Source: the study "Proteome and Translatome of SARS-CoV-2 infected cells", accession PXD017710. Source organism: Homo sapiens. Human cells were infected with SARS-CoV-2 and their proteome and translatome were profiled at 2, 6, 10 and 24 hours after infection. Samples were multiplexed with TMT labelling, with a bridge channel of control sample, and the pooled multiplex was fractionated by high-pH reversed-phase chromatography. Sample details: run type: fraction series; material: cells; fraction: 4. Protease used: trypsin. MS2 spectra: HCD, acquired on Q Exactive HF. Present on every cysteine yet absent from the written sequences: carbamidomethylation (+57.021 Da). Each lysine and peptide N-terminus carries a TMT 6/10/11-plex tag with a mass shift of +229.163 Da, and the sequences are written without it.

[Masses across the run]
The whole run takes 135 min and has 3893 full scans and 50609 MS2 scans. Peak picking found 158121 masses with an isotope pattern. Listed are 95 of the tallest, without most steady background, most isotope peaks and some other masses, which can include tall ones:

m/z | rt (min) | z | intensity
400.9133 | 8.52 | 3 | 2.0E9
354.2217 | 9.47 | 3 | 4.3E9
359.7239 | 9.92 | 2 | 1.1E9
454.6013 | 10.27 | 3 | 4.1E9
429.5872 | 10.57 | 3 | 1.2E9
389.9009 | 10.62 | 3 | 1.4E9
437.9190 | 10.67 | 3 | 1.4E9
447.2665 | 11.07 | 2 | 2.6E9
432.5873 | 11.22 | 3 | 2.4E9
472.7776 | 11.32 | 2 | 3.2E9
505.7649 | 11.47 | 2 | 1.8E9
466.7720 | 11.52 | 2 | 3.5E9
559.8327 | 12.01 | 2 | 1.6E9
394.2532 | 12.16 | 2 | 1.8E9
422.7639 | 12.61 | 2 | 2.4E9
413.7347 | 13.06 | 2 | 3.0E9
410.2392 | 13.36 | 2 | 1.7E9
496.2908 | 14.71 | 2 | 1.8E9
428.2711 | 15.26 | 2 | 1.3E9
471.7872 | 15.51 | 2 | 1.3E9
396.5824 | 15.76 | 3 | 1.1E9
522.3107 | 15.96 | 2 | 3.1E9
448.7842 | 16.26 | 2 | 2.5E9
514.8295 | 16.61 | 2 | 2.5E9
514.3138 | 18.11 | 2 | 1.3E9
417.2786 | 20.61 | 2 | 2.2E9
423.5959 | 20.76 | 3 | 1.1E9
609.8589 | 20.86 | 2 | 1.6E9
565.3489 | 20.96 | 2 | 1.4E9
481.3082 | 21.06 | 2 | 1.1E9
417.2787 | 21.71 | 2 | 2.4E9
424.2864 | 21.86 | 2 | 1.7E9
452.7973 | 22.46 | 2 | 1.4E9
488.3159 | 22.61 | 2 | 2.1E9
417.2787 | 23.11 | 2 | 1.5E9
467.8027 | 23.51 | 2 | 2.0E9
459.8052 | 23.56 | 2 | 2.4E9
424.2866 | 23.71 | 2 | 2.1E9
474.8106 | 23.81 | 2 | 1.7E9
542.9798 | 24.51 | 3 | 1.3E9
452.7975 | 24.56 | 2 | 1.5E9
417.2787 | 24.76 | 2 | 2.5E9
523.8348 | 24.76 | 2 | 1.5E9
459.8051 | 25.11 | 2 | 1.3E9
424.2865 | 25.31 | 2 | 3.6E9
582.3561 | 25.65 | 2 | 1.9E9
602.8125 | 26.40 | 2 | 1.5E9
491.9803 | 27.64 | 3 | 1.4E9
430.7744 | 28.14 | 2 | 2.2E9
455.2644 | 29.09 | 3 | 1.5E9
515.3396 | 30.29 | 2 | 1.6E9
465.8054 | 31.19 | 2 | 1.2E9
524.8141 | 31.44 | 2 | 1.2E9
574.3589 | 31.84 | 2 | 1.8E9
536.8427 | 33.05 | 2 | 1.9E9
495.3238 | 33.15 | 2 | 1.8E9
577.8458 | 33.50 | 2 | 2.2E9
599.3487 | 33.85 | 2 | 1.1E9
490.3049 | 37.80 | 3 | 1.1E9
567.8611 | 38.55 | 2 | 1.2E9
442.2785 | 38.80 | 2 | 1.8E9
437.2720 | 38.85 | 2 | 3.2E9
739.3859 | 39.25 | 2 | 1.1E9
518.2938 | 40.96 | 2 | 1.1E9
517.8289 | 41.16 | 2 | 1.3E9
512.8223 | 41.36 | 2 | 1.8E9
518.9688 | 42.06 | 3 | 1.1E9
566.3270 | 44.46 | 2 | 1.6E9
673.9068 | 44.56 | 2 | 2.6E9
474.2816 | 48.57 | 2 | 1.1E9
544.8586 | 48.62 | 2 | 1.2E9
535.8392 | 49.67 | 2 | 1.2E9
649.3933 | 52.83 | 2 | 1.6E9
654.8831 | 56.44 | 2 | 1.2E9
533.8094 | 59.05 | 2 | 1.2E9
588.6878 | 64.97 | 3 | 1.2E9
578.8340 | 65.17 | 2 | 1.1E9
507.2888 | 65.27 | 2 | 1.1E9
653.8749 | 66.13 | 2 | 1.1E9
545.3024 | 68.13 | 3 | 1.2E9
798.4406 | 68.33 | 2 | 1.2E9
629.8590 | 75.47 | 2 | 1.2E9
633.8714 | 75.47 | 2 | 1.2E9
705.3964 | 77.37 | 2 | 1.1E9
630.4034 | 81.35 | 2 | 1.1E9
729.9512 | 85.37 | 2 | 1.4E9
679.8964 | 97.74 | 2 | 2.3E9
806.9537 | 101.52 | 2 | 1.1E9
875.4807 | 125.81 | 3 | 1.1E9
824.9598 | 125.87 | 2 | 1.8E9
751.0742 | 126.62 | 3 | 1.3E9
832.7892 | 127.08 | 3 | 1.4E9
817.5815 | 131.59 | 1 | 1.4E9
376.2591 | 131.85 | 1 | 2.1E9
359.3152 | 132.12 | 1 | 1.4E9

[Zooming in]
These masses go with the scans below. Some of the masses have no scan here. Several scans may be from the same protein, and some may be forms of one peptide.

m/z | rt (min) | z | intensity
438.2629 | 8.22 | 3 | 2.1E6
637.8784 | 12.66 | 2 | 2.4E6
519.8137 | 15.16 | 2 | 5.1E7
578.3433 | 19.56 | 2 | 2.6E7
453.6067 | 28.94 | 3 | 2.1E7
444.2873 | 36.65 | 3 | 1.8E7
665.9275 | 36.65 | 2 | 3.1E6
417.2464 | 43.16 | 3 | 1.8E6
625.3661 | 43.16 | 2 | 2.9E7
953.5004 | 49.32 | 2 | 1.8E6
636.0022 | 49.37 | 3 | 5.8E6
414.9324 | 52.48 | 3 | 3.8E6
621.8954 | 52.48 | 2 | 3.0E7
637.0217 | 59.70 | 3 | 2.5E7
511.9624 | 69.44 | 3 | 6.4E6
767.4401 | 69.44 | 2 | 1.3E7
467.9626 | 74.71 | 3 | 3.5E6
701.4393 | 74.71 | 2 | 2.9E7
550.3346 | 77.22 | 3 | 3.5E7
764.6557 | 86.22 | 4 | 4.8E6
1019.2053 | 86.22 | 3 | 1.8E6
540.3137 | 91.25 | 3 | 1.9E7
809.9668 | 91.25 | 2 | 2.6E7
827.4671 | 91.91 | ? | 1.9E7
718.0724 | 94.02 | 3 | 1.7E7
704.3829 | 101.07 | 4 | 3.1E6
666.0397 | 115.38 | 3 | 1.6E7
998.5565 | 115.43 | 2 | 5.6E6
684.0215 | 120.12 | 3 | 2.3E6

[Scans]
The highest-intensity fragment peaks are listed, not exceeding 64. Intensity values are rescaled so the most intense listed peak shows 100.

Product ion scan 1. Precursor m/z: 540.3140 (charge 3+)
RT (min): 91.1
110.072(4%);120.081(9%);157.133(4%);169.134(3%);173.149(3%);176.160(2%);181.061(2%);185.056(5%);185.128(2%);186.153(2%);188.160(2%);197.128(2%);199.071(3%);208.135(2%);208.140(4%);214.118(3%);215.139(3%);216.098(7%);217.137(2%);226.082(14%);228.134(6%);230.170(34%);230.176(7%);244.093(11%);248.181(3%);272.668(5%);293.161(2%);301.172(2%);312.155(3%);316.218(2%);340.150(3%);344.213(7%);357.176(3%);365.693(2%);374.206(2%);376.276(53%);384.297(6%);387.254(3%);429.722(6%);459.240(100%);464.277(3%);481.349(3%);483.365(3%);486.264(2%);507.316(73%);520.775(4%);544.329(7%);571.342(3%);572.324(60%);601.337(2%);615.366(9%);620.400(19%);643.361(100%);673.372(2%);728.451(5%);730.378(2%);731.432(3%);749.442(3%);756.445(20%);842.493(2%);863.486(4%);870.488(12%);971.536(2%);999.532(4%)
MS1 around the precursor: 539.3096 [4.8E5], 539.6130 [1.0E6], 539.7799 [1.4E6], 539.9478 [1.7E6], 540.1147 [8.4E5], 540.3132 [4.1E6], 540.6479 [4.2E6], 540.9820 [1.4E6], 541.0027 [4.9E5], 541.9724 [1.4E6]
Putative IDs: {"NDIAINELMK": "secure, 99%"}
Annotation: 643.361 is b4; 459.240 is b2; 507.316 is y2; 572.324 is b3; 376.276 is y1; 230.170 is whole tag; 756.445 is b5; 620.400 is y3; 226.082 is int NE-18; 870.488 is b6; 244.093 is int NE; 615.366 is a4; 216.098 is int NE-28; 344.213 is b1; 544.329 is a3; 228.134 is int IN; 728.451 is a5; 157.133 is int IA-28; 999.532 is b7; 863.486 is y5; 749.442 is y4; 357.176 is int INE; 731.432 is y4-18; 842.493 is a6; 185.128 is int IA; 971.536 is a7; 316.218 is a1

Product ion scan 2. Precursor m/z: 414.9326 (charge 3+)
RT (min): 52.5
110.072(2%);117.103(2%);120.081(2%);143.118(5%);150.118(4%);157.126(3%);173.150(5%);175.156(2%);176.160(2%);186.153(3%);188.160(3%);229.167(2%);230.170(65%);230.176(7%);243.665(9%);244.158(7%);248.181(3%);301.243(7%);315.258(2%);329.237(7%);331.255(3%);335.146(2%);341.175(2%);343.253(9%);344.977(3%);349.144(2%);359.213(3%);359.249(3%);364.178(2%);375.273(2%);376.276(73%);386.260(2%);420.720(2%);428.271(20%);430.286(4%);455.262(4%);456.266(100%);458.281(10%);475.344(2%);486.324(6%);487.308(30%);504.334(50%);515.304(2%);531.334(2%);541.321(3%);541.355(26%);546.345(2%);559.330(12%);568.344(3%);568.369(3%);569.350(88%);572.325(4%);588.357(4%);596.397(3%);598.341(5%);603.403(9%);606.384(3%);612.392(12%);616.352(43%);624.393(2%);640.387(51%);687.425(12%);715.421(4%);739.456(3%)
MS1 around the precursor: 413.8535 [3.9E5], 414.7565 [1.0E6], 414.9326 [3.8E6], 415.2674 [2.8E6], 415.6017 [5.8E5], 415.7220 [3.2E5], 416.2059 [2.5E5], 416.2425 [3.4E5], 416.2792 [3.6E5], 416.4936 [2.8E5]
Putative IDs: {"PELAVQK": "secure, 98%"}
Annotation: 456.266 is b2; 569.350 is b3; 376.276 is y1; 230.170 is whole tag; 640.387 is b4; 504.334 is y2; 487.308 is y2-17; 541.355 is a3; 428.271 is a2; 612.392 is a4; 603.403 is y3; 244.158 is y2-17(2+); 486.324 is y2-18; 359.249 is y1-17; 739.456 is b5

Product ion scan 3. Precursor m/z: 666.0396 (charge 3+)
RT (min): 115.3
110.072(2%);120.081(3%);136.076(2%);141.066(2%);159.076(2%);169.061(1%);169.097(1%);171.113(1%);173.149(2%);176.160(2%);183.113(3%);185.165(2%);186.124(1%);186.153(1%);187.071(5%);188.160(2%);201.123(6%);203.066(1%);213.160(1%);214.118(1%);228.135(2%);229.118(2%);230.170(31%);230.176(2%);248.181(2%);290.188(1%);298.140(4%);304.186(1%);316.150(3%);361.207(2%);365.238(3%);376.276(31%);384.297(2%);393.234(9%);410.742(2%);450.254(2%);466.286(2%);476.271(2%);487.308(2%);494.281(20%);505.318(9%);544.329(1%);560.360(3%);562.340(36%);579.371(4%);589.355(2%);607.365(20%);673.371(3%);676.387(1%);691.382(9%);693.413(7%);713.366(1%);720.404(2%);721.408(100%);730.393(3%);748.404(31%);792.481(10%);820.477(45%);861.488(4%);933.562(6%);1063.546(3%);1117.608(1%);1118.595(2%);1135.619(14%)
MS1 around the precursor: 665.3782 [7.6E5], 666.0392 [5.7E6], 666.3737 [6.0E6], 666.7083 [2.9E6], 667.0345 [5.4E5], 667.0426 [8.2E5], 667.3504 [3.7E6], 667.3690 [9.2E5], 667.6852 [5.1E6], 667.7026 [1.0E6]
Putative IDs: {"YTLNVLSDLGEGEK": "secure, 99%"}
Annotation: 721.408 is b4; 820.477 is b5; 562.340 is y3; 376.276 is y1; 748.404 is y5; 230.170 is whole tag; 607.365 is b3; 494.281 is b2; 1135.619 is b8; 792.481 is a5; 505.318 is y2; 393.234 is b1; 691.382 is y4; 693.413 is a4; 201.123 is int LS; 933.562 is b6; 187.071 is int GE; 861.488 is y6; 298.140 is int LSD-18; 579.371 is a3; 1063.546 is y8; 365.238 is a1; 730.393 is y5-18; 673.371 is y4-18; 183.113 is int LS-18; 316.150 is int LSD; 487.308 is y2-18; 466.286 is a2; 229.118 is int DL; 589.355 is b3-18; 476.271 is b2-18; 159.076 is int GE-28; 185.165 is int VL-28; 136.076 is Y immonium; 228.135 is int LN; 1118.595 is b8-17; 203.066 is int SD; 544.329 is y3-18; 169.061 is int GE-18; 213.160 is int VL; 186.124 is int NV-28; 171.113 is int LG; 1117.608 is b8-18; 214.118 is int NV

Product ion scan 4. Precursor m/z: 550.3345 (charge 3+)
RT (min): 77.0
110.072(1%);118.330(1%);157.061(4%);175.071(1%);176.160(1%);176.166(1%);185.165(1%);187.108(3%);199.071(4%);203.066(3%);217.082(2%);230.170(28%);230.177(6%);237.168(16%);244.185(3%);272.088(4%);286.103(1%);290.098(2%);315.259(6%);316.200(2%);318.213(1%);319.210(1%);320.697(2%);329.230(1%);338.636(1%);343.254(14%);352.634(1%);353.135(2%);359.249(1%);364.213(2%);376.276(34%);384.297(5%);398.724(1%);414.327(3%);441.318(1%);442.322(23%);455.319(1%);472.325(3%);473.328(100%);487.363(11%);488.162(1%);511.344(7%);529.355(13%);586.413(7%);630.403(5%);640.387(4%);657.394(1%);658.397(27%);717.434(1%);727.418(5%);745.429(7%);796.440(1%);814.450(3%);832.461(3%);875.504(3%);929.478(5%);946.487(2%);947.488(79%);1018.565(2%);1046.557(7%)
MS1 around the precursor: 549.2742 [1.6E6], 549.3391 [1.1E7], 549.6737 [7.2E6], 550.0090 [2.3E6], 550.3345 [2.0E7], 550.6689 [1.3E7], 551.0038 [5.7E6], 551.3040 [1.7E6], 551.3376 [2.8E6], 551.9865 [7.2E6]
Putative IDs: unknown

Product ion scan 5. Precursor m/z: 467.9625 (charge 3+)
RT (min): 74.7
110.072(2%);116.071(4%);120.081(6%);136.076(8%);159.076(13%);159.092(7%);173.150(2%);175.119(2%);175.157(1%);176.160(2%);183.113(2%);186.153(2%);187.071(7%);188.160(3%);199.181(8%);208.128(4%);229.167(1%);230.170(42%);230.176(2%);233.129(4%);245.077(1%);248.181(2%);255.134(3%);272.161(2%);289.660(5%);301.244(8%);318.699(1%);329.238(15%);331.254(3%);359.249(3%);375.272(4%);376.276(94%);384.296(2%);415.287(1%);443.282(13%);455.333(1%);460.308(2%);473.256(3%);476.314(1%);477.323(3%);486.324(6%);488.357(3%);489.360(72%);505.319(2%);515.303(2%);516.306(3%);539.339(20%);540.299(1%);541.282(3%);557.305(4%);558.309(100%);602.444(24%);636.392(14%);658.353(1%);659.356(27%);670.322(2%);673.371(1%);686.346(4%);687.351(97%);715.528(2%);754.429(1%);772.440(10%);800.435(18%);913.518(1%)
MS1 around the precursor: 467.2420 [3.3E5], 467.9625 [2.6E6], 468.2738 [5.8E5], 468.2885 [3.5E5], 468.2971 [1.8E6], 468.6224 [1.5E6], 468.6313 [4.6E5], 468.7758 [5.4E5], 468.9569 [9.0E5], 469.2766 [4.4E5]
Putative IDs: {"VNDEIIIK": "secure, 99%"}
Annotation: 558.309 is b3; 687.351 is b4; 376.276 is y1; 489.360 is y2; 230.170 is whole tag; 659.356 is a4; 602.444 is y3; 800.435 is b5; 329.238 is b1; 443.282 is b2; 772.440 is a5; 301.244 is a1; 359.249 is y1-17; 541.282 is b3-17; 715.528 is y4; 670.322 is b4-17; 245.077 is int DE; 415.287 is a2; 540.299 is b3-18; 913.518 is b6

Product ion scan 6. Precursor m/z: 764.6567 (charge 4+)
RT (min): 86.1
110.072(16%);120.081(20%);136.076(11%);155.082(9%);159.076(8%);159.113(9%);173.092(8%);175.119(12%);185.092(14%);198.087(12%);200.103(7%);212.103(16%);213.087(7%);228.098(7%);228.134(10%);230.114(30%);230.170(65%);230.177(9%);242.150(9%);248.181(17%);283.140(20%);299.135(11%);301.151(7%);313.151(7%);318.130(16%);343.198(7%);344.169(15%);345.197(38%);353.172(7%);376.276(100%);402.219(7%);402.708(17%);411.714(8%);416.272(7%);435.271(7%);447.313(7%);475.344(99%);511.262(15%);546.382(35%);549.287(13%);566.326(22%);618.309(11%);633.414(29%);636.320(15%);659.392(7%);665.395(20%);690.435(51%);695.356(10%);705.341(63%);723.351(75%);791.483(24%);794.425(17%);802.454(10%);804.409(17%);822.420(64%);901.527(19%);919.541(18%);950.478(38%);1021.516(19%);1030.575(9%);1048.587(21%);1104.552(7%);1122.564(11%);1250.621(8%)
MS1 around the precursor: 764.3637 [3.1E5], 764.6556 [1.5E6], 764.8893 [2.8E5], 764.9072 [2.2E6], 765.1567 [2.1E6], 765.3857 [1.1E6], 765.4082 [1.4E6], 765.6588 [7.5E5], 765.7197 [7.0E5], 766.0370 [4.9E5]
Putative IDs: {"N[Deamidated]GFSSVQATQLQTTQSVEGATGSAVK": "secure, 99%"}
Annotation: 376.276 is y1; 475.344 is y2; 723.351 is b5; 230.170 is whole tag; 822.420 is b6; 705.341 is b5-18; 690.435 is y5; 950.478 is b7; 345.197 is b1; 546.382 is y3; 230.114 is int TQ; 633.414 is y4; 791.483 is y6; 1048.587 is y9; 120.081 is F immonium; 283.140 is int QAT-18; 1021.516 is b8; 901.527 is y8-18; 919.541 is y8; 794.425 is a6; 804.409 is b6-18; 212.103 is int TQ-18; 636.320 is b4; 549.287 is b3; 618.309 is b4-18; 1122.564 is b9; 695.356 is a5; 228.134 is int VQ; 242.150 is int QL; 1030.575 is y9-18; 155.082 is int AT-18; 1250.621 is b10; 159.076 is int TG; 173.092 is int AT; 402.219 is b2; 1104.552 is b9-18; 200.103 is int QA; 343.198 is int TQL; 301.151 is int QAT

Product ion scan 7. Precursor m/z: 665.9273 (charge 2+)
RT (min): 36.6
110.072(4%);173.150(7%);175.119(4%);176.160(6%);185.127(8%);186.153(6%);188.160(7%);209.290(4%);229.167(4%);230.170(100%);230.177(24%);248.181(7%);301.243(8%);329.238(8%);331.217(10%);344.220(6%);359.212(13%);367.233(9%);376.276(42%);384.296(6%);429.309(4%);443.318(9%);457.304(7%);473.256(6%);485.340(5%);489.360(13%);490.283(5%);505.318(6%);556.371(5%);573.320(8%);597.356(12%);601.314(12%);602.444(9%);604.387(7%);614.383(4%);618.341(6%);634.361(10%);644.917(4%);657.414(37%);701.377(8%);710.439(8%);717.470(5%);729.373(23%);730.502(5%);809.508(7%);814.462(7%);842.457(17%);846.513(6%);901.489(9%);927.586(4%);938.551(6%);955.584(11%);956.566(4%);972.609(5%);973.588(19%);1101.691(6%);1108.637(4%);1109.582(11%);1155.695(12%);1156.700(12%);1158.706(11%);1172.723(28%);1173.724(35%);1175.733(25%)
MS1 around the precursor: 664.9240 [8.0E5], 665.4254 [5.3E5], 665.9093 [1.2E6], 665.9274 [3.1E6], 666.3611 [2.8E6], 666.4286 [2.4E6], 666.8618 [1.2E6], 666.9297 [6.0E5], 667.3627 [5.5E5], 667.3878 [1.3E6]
Putative IDs: {"VREIVEK": "probable, 95%"}
Annotation: 230.170 is whole tag; 376.276 is y1; 657.414 is precursor-17(2+); 597.356 is b3-17; 955.584 is b6; 710.439 is b4-17; 301.243 is a1; 329.238 is b1; 809.508 is b5-17; 604.387 is y3; 846.513 is y5; 938.551 is b6-17; 505.318 is y2; 717.470 is y4; 485.340 is b2; 927.586 is a6; 614.383 is b3

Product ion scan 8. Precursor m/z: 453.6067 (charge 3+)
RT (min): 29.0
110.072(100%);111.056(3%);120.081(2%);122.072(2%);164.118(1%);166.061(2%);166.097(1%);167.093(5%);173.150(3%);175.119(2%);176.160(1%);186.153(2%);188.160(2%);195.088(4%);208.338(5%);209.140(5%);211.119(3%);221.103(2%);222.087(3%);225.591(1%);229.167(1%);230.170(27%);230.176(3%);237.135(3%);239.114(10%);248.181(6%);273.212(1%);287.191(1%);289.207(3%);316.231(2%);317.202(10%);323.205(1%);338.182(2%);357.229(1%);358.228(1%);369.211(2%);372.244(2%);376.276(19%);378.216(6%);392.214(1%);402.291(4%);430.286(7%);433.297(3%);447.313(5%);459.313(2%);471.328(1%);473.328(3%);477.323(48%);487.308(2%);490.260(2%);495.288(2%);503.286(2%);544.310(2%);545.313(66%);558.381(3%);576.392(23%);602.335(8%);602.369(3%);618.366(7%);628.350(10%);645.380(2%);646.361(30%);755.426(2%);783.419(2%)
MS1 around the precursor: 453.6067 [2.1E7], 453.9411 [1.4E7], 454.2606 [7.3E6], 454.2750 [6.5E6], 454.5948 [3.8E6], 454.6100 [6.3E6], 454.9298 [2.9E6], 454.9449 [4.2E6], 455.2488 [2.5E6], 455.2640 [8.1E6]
Putative IDs: {"SLDTHVTK": "secure, 99%"}
Annotation: 110.072 is H immonium; 545.313 is b3; 477.323 is y2; 646.361 is b4; 230.170 is whole tag; 576.392 is y3; 376.276 is y1; 628.350 is b4-18; 239.114 is int TH; 317.202 is b1; 618.366 is a4; 430.286 is b2; 209.140 is int HV-28; 402.291 is a2; 237.135 is int HV; 289.207 is a1; 211.119 is int TH-28; 558.381 is y3-18; 459.313 is y2-18; 755.426 is a5; 783.419 is b5; 221.103 is int TH-18; 338.182 is int THV; 392.214 is b5(2+); 357.229 is y4(2+)

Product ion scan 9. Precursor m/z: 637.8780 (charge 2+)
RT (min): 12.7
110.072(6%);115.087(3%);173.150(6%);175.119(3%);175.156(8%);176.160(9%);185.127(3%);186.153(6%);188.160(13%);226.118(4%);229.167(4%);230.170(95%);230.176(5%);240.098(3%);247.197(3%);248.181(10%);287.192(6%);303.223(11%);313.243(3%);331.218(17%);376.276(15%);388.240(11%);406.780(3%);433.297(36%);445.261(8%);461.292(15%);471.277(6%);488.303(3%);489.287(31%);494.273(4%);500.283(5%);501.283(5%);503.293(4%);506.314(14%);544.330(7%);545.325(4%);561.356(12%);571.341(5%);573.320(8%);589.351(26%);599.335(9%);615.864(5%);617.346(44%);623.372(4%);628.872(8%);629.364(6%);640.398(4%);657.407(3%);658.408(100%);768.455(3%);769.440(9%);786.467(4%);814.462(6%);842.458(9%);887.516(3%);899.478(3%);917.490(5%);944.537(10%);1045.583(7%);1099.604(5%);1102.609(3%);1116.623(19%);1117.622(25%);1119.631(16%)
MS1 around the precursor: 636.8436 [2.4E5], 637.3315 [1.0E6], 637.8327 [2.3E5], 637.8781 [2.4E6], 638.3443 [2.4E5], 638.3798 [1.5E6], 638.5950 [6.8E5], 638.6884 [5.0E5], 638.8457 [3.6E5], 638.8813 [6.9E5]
Putative IDs: {"TGTQPQGK": "secure, 99%"}
Annotation: 658.408 is y4; 230.170 is whole tag; 617.346 is b4; 433.297 is y2; 489.287 is b3; 589.351 is a4; 331.218 is b1; 461.292 is a3; 376.276 is y1; 561.356 is y3; 303.223 is a1; 388.240 is b2; 944.537 is y7; 599.335 is b4-18; 769.440 is y5-17; 842.458 is b6; 628.872 is precursor-18(2+); 544.330 is y3-17; 471.277 is b3-18; 629.364 is precursor-17(2+); 814.462 is a6; 786.467 is y5; 226.118 is int QP; 640.398 is y4-18; 899.478 is b7; 887.516 is y6

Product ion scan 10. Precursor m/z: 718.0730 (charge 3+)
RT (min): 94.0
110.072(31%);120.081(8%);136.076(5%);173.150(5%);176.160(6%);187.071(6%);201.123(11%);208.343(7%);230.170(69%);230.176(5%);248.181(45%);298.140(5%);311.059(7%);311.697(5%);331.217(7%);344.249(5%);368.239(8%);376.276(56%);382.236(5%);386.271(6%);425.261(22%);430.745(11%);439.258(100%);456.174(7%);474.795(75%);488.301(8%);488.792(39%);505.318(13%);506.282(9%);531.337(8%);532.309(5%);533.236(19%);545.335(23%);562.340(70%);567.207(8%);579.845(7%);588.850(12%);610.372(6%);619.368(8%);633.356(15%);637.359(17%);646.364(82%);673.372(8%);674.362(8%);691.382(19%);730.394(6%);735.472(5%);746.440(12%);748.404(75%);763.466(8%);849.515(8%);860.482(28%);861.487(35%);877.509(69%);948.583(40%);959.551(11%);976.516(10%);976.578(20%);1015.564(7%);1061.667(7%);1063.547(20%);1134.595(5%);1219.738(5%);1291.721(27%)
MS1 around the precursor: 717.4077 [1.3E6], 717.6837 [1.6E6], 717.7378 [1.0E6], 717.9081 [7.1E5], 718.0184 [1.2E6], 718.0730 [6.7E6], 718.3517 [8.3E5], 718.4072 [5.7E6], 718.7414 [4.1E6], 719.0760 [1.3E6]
Compared with scan 3, the neutral mass is about 156.10 Da heavier. Recurring here: that scan's y1, y2, y3, y4, y5, y6 and y8. Shifted by that mass: that scan's b3 to 763.466 (b4 here), b4 to 877.509 (b5 here), b5 to 976.578 (b6 here), b8 to 1291.721 (b9 here).
Putative IDs: {"RYTLNVLSDLGEGEK": "secure, 99%"}
Annotation: 439.258 is b5(2+); 646.364 is b9(2+); 748.404 is y5; 562.340 is y3; 230.170 is whole tag; 877.509 is b5; 376.276 is y1; 948.583 is a6; 488.792 is b6(2+); 861.487 is y6; 860.482 is b5-17; 1291.721 is b9; 545.335 is b7(2+); 1063.547 is y8; 976.578 is b6; 691.382 is y4; 637.359 is b9-18(2+); 633.356 is b3-17; 505.318 is y2; 746.440 is b4-17; 588.850 is b8(2+); 201.123 is int LS; 430.745 is b5-17(2+); 959.551 is b6-17; 976.516 is y7; 849.515 is a5; 763.466 is b4; 674.362 is y4-17; 673.372 is y4-18; 579.845 is b8-18(2+); 187.071 is int GE; 386.271 is b1; 730.394 is y5-18; 735.472 is a4; 382.236 is b4(2+); 136.076 is Y immonium; 532.309 is b2-17

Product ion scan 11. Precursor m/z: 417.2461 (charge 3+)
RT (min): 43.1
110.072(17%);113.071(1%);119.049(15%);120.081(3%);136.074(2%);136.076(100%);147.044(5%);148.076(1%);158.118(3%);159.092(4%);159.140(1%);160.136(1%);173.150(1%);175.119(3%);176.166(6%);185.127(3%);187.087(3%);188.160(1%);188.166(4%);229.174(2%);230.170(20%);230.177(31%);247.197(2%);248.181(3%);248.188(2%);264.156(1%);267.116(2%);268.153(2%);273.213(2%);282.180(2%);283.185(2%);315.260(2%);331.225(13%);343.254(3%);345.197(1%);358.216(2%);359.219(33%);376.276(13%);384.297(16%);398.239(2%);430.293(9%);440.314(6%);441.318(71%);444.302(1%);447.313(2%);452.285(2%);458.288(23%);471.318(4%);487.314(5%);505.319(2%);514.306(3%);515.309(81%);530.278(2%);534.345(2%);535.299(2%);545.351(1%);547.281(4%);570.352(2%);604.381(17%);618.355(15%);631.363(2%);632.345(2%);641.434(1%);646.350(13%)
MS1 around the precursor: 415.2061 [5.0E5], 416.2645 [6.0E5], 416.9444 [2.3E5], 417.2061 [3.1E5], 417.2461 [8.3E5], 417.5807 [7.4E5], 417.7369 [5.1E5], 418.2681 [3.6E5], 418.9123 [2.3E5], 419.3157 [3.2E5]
Putative IDs: {"EVGMDLK": "favoured, 75%"}
Annotation: 515.309 is b3; 359.219 is b1; 458.288 is b2; 604.381 is y3; 618.355 is a4; 331.225 is a1; 646.350 is b4; 376.276 is y1; 430.293 is a2; 487.314 is a3

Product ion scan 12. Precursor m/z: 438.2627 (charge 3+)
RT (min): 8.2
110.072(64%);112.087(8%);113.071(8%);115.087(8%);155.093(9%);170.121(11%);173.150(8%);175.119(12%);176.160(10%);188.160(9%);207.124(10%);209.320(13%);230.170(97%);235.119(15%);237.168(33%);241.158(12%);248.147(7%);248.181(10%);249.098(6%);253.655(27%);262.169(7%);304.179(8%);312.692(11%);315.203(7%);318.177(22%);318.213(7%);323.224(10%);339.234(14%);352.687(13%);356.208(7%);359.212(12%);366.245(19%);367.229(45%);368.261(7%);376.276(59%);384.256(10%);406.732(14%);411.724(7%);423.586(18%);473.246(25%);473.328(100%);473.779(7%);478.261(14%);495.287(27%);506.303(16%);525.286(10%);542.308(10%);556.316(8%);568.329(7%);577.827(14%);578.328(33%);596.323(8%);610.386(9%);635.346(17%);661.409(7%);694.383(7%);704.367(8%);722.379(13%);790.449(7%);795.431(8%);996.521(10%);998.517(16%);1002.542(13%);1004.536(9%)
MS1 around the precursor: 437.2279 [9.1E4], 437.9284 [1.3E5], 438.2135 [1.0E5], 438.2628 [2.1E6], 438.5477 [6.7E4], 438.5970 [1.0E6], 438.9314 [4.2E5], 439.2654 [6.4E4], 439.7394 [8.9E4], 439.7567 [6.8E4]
Putative IDs: {"HRESTPK": "secure, 99%"}
Annotation: 473.328 is y2; 230.170 is whole tag; 110.072 is H immonium; 376.276 is y1; 367.229 is b1; 237.168 is y2(2+); 253.655 is b2-17(2+); 318.177 is b3-17(2+); 635.346 is b3-17; 506.303 is b2-17; 339.234 is a1; 722.379 is b4-17; 112.087 is R-17 immonium; 661.409 is y4; 262.169 is b2(2+); 790.449 is y5; 473.779 is y6(2+); 411.724 is b5-18(2+)

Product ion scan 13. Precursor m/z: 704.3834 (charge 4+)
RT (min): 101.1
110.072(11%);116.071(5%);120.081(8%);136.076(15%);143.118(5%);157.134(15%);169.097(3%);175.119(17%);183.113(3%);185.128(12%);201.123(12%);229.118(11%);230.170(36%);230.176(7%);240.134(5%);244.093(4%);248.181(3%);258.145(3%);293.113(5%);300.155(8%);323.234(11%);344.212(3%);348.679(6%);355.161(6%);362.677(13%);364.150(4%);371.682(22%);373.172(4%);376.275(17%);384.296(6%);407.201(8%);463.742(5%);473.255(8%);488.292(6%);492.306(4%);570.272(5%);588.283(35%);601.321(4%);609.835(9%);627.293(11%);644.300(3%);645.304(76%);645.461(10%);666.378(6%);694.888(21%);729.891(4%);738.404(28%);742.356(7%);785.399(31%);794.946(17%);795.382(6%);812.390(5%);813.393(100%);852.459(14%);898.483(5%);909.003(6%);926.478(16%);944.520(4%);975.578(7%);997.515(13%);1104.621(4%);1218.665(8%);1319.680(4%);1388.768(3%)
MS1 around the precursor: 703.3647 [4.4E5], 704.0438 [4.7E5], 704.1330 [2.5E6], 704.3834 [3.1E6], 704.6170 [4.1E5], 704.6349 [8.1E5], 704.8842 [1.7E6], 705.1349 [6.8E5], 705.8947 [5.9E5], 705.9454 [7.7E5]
Putative IDs: {"GGEDGPAIAIDLSGINETNDLKR picked at isotope +1": "secure, 99%"}
Annotation: 813.393 is b7; 645.304 is b5; 230.170 is whole tag; 588.283 is b4; 785.399 is a7; 738.404 is y11(2+); 694.888 is y10(2+); 794.946 is y12(2+); 175.119 is y1; 926.478 is b8; 157.134 is int AI-28; 852.459 is y13(2+); 997.515 is b9; 185.128 is int AI; 201.123 is int LS; 323.234 is y3(2+); 627.293 is b5-18; 229.118 is int ID; 645.461 is y3; 609.835 is y8(2+); 300.155 is int AID; 1218.665 is y8; 473.255 is b3; 742.356 is b6; 975.578 is y6; 909.003 is y14(2+); 488.292 is y6(2+); 795.382 is b7-18; 666.378 is y9(2+); 898.483 is a8; 240.134 is int LSG-18; 570.272 is b4-18; 944.520 is y15(2+); 244.093 is int NE; 601.321 is y8-17(2+); 373.172 is int DLSG; 729.891 is y11-17(2+); 1104.621 is y7; 183.113 is int LS-18; 169.097 is int PA; 344.212 is b2; 1388.768 is y10; 258.145 is int LSG

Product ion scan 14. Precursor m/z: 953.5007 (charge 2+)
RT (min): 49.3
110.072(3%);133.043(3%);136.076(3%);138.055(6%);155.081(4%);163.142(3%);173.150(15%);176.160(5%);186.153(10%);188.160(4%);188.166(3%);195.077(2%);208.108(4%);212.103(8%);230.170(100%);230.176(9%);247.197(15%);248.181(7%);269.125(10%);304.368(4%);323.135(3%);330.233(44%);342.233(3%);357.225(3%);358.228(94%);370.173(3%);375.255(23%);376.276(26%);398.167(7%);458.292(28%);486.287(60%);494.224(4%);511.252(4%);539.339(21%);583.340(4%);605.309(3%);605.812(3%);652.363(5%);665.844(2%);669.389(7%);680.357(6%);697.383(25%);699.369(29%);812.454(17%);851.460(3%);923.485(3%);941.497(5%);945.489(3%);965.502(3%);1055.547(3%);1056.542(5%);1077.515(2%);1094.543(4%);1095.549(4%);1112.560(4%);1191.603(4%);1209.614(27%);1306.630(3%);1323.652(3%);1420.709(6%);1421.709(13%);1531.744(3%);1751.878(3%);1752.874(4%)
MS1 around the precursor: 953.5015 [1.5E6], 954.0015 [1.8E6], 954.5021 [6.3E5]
Putative IDs: {"QQPNPGNELCYK": "secure, 99%"}
Annotation: 230.170 is whole tag; 358.228 is b1; 486.287 is b2; 330.233 is a1; 699.369 is y3; 458.292 is a2; 1209.614 is y8; 376.276 is y1; 697.383 is b4; 539.339 is y2; 812.454 is y4; 269.125 is int NPG; 212.103 is int PN; 398.167 is int PGNE; 669.389 is a4; 1420.709 is y10; 680.357 is b4-17; 941.497 is y5; 511.252 is int PGNEL; 1095.549 is b8+i; 1191.603 is y8-18; 1112.560 is y7; 155.081 is int PG; 1094.543 is b8; 583.340 is b3; 136.076 is Y immonium; 965.502 is b7; 851.460 is b6; 1306.630 is y9-17; 1055.547 is y6; 923.485 is y5-18; 1323.652 is y9; 605.812 is y8(2+)+i; 1531.744 is y11-17; 605.309 is y8(2+); 133.043 is C(cam) immonium; 1077.515 is b8-17

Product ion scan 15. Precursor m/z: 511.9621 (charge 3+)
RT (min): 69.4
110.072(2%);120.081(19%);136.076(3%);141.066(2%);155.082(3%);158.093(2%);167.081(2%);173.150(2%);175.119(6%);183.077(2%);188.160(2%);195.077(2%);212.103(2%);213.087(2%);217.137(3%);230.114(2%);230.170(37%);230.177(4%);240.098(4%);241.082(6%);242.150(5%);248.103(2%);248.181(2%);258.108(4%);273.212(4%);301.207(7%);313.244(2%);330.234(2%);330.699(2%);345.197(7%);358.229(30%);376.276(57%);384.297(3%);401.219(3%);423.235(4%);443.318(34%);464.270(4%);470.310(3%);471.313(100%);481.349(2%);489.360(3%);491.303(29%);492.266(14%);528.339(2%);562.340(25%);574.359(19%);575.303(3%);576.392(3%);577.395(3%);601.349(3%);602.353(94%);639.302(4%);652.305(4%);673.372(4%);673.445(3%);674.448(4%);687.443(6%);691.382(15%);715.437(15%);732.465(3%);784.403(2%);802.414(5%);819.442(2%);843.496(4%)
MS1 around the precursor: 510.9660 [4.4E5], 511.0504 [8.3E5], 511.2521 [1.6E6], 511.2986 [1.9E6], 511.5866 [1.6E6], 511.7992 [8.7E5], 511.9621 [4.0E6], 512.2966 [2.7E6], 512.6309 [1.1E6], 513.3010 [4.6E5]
Putative IDs: {"AGLMLQEADK": "secure, 99%"}
Annotation: 471.313 is b3; 602.353 is b4; 376.276 is y1; 230.170 is whole tag; 443.318 is a3; 358.229 is b2; 491.303 is y2; 562.340 is y3; 574.359 is a4; 691.382 is y4; 715.437 is b5; 301.207 is b1; 687.443 is a5; 802.414 is y5-17; 242.150 is int LQ; 673.372 is y4-18; 843.496 is b6; 258.108 is int QE; 273.212 is a1; 240.098 is int QE-18; 401.219 is y5-18(2+); 330.234 is a2; 819.442 is y5; 230.114 is int QE-28

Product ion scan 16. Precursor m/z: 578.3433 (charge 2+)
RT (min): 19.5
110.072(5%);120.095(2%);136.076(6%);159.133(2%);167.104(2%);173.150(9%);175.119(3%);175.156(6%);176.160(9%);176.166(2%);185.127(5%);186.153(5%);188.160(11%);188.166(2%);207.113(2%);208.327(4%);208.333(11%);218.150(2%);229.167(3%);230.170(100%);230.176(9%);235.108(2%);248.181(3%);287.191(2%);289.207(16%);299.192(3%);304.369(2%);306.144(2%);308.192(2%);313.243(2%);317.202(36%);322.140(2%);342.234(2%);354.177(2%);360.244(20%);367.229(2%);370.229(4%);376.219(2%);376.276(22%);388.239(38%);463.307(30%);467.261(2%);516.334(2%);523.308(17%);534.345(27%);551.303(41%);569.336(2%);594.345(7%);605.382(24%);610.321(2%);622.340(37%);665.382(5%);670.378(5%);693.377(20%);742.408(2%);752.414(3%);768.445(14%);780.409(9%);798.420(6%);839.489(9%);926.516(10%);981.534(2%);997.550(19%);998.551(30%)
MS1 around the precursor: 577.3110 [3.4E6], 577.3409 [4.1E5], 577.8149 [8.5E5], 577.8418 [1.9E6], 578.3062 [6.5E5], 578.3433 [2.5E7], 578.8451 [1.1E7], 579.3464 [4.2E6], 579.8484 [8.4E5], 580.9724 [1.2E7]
Putative IDs: {"SAYAASK": "secure, 99%"}
Annotation: 230.170 is whole tag; 551.303 is b3; 388.239 is b2; 622.340 is b4; 317.202 is b1; 463.307 is y2; 534.345 is y3; 605.382 is y4; 376.276 is y1; 360.244 is a2; 693.377 is b5; 523.308 is a3; 289.207 is a1; 768.445 is y5; 780.409 is b6; 839.489 is y6; 594.345 is a4; 136.076 is Y immonium; 665.382 is a5; 370.229 is b2-18; 752.414 is a6; 306.144 is int AYA; 207.113 is int AY-28; 516.334 is y3-18; 569.336 is precursor-18(2+); 235.108 is int AY

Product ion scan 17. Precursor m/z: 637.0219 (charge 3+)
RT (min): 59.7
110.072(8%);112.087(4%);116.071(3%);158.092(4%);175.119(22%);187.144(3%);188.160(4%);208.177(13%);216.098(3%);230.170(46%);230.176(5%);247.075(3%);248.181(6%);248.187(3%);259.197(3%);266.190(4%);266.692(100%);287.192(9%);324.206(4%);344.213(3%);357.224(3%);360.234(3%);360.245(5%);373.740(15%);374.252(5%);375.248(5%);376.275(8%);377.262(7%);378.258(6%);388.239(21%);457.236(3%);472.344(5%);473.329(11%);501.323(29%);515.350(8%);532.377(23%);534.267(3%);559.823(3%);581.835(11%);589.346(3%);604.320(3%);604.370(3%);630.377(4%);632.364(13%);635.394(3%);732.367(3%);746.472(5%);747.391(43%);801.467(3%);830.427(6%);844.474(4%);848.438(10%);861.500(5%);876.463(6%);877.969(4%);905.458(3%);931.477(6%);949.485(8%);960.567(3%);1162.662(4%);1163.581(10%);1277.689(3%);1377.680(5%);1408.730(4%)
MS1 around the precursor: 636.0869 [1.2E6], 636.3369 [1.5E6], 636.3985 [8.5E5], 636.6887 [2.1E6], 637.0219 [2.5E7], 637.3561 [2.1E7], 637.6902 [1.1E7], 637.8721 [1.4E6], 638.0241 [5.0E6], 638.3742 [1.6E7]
Putative IDs: {"GTIMDTTVDVDKR": "secure, 99%"}
Annotation: 266.692 is y2(2+); 230.170 is whole tag; 747.391 is b5; 501.323 is b3; 532.377 is y2; 175.119 is y1; 388.239 is b2; 373.740 is y4(2+); 632.364 is b4; 581.835 is y8(2+); 473.329 is a3; 1163.581 is b9; 848.438 is b6; 287.192 is b1; 515.350 is y2-17; 949.485 is b7; 830.427 is b6-18; 931.477 is b7-18; 360.245 is a2; 861.500 is y5; 746.472 is y4; 1377.680 is b11; 112.087 is R-17 immonium; 158.092 is y1-17; 844.474 is y5-17; 1408.730 is y10; 630.377 is y3-17; 324.206 is y3(2+); 1162.662 is y8; 960.567 is y6; 1277.689 is y9; 259.197 is a1; 247.075 is int MD; 604.370 is a4

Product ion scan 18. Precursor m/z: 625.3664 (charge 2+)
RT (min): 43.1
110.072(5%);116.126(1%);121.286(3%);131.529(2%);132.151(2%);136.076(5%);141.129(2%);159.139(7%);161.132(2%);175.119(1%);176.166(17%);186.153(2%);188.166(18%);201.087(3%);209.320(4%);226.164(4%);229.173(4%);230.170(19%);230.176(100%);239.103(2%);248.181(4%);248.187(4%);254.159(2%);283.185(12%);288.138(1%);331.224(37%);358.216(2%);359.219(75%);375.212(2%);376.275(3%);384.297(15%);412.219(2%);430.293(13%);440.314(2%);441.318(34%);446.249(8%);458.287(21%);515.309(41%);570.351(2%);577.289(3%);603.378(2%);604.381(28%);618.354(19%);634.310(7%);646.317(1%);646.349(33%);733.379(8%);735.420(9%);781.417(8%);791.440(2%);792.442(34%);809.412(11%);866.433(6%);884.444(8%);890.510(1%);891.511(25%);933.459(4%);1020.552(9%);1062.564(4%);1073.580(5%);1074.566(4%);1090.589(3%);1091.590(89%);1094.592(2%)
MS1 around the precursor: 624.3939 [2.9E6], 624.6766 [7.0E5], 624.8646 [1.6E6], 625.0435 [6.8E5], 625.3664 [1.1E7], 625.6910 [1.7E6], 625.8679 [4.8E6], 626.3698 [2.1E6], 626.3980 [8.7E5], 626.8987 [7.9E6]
Putative IDs: {"EVGMDLK": "probable, 90%"}
Annotation: 359.219 is b1; 515.309 is b3; 331.224 is a1; 792.442 is y5; 646.349 is b4; 604.381 is y3; 891.511 is y6; 458.287 is b2; 230.170 is whole tag; 430.293 is a2; 735.420 is y4; 376.275 is y1; 288.138 is int VGM

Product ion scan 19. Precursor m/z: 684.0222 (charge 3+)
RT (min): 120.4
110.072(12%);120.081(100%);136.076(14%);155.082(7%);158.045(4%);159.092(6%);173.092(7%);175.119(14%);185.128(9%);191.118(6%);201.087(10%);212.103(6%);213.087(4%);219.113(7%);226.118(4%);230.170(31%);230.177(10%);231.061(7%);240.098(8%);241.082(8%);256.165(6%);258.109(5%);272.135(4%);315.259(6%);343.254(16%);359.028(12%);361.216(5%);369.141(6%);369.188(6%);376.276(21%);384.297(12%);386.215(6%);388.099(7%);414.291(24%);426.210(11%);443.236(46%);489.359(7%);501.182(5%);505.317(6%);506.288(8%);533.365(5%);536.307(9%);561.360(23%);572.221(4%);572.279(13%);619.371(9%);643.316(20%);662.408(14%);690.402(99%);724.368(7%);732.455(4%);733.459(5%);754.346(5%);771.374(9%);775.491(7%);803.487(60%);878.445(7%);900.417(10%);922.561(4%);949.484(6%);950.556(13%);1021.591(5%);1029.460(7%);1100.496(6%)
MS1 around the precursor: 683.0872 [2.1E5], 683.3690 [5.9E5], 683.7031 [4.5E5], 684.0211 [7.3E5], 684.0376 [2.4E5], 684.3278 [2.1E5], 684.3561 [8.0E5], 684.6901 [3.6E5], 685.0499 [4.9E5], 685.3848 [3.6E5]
Putative IDs: {"LAFELFAEEQAEGPNR": "secure, 99%"}
Annotation: 120.081 is F immonium; 690.402 is b4; 803.487 is b5; 443.236 is y4; 230.170 is whole tag; 414.291 is b2; 561.360 is b3; 643.316 is y6; 343.254 is b1; 175.119 is y1; 662.408 is a4; 572.279 is y5; 950.556 is b6; 426.210 is y4-17; 201.087 is int AE; 900.417 is y8; 771.374 is y7; 240.098 is int EQ-18; 1029.460 is y9; 775.491 is a5; 173.092 is int AE-28; 155.082 is int GP; 219.113 is int AF; 1100.496 is y10; 369.188 is y3-17; 212.103 is int PN; 386.215 is y3; 315.259 is a1; 191.118 is int AF-28; 258.109 is int EQ; 754.346 is y7-17; 1021.591 is b7; 533.365 is a3; 922.561 is a6; 272.135 is y2-17

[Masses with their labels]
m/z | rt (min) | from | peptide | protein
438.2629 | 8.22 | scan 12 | HRESTPK | TTLL12
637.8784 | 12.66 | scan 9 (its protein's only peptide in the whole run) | TGTQPQGK | DTX2 (rests on one peptide)
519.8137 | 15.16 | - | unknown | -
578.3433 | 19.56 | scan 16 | SAYAASK | DHRS7B
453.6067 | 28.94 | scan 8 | SLDTHVTK | TTLL12
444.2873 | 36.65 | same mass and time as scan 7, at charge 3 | VREIVEK | PLS1 (or a close relative)
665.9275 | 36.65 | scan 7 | VREIVEK | PLS1 (or a close relative)
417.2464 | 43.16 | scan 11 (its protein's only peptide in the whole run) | EVGMDLK (uncertain) | ADHFE1, if the peptide is right (rests on one peptide)
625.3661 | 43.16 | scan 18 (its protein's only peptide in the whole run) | EVGMDLK | ADHFE1 (rests on one peptide)
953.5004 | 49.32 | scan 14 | QQPNPGNELCYK | TTLL12
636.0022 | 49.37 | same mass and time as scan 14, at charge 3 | QQPNPGNELCYK | TTLL12
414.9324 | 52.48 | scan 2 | PELAVQK | PSMD7
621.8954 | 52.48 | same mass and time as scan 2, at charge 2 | PELAVQK | PSMD7
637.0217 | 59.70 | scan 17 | GTIMDTTVDVDKR | DHRS7B
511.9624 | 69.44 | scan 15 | AGLMLQEADK | PLS1
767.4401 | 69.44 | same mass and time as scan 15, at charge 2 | AGLMLQEADK | PLS1
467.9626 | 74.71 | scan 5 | VNDEIIIK | PLS1
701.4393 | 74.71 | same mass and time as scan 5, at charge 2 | VNDEIIIK | PLS1
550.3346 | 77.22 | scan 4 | unknown | -
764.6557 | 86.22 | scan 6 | N[Deamidated]GFSSVQATQLQTTQSVEGATGSAVK | UBAP2L
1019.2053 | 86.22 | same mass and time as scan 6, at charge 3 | N[Deamidated]GFSSVQATQLQTTQSVEGATGSAVK | UBAP2L
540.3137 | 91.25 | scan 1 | NDIAINELMK | PSMD7
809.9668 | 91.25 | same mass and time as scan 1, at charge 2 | NDIAINELMK | PSMD7
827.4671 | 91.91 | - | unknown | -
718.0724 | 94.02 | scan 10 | RYTLNVLSDLGEGEK | PLS1
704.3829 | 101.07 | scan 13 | GGEDGPAIAIDLSGINETNDLKR picked at isotope +1 | PLS1
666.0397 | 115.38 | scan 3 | YTLNVLSDLGEGEK | PLS1
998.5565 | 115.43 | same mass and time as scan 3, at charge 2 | YTLNVLSDLGEGEK | PLS1
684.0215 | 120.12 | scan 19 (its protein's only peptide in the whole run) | LAFELFAEEQAEGPNR | LPCAT4 (rests on one peptide)

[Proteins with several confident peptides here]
- Scans 1 and 2: 2 peptides of 26S proteasome non-ATPase regulatory subunit 7 (PSMD7, P51665). These scans cover residues 2-8 and 104-113 of its 324 residues.
- Scans 3, 5, 7, 10, 13 and 15: 6 peptides of Plastin-1 (PLS1, Q14651). These scans cover residues 52-58, 312-344 and 502-524 of its 629 residues. 1 of the peptides could also come from a close relative.
- Scans 8, 12 and 14: 3 peptides of Tubulin--tyrosine ligase-like protein 12 (TTLL12, Q14166). These scans cover residues 89-100, 426-433 and 441-447 of its 644 residues.
- Scans 16 and 17: 2 peptides of Dehydrogenase/reductase SDR family member 7B (DHRS7B, Q6IAN0). These scans cover residues 149-161 and 205-211 of its 325 residues.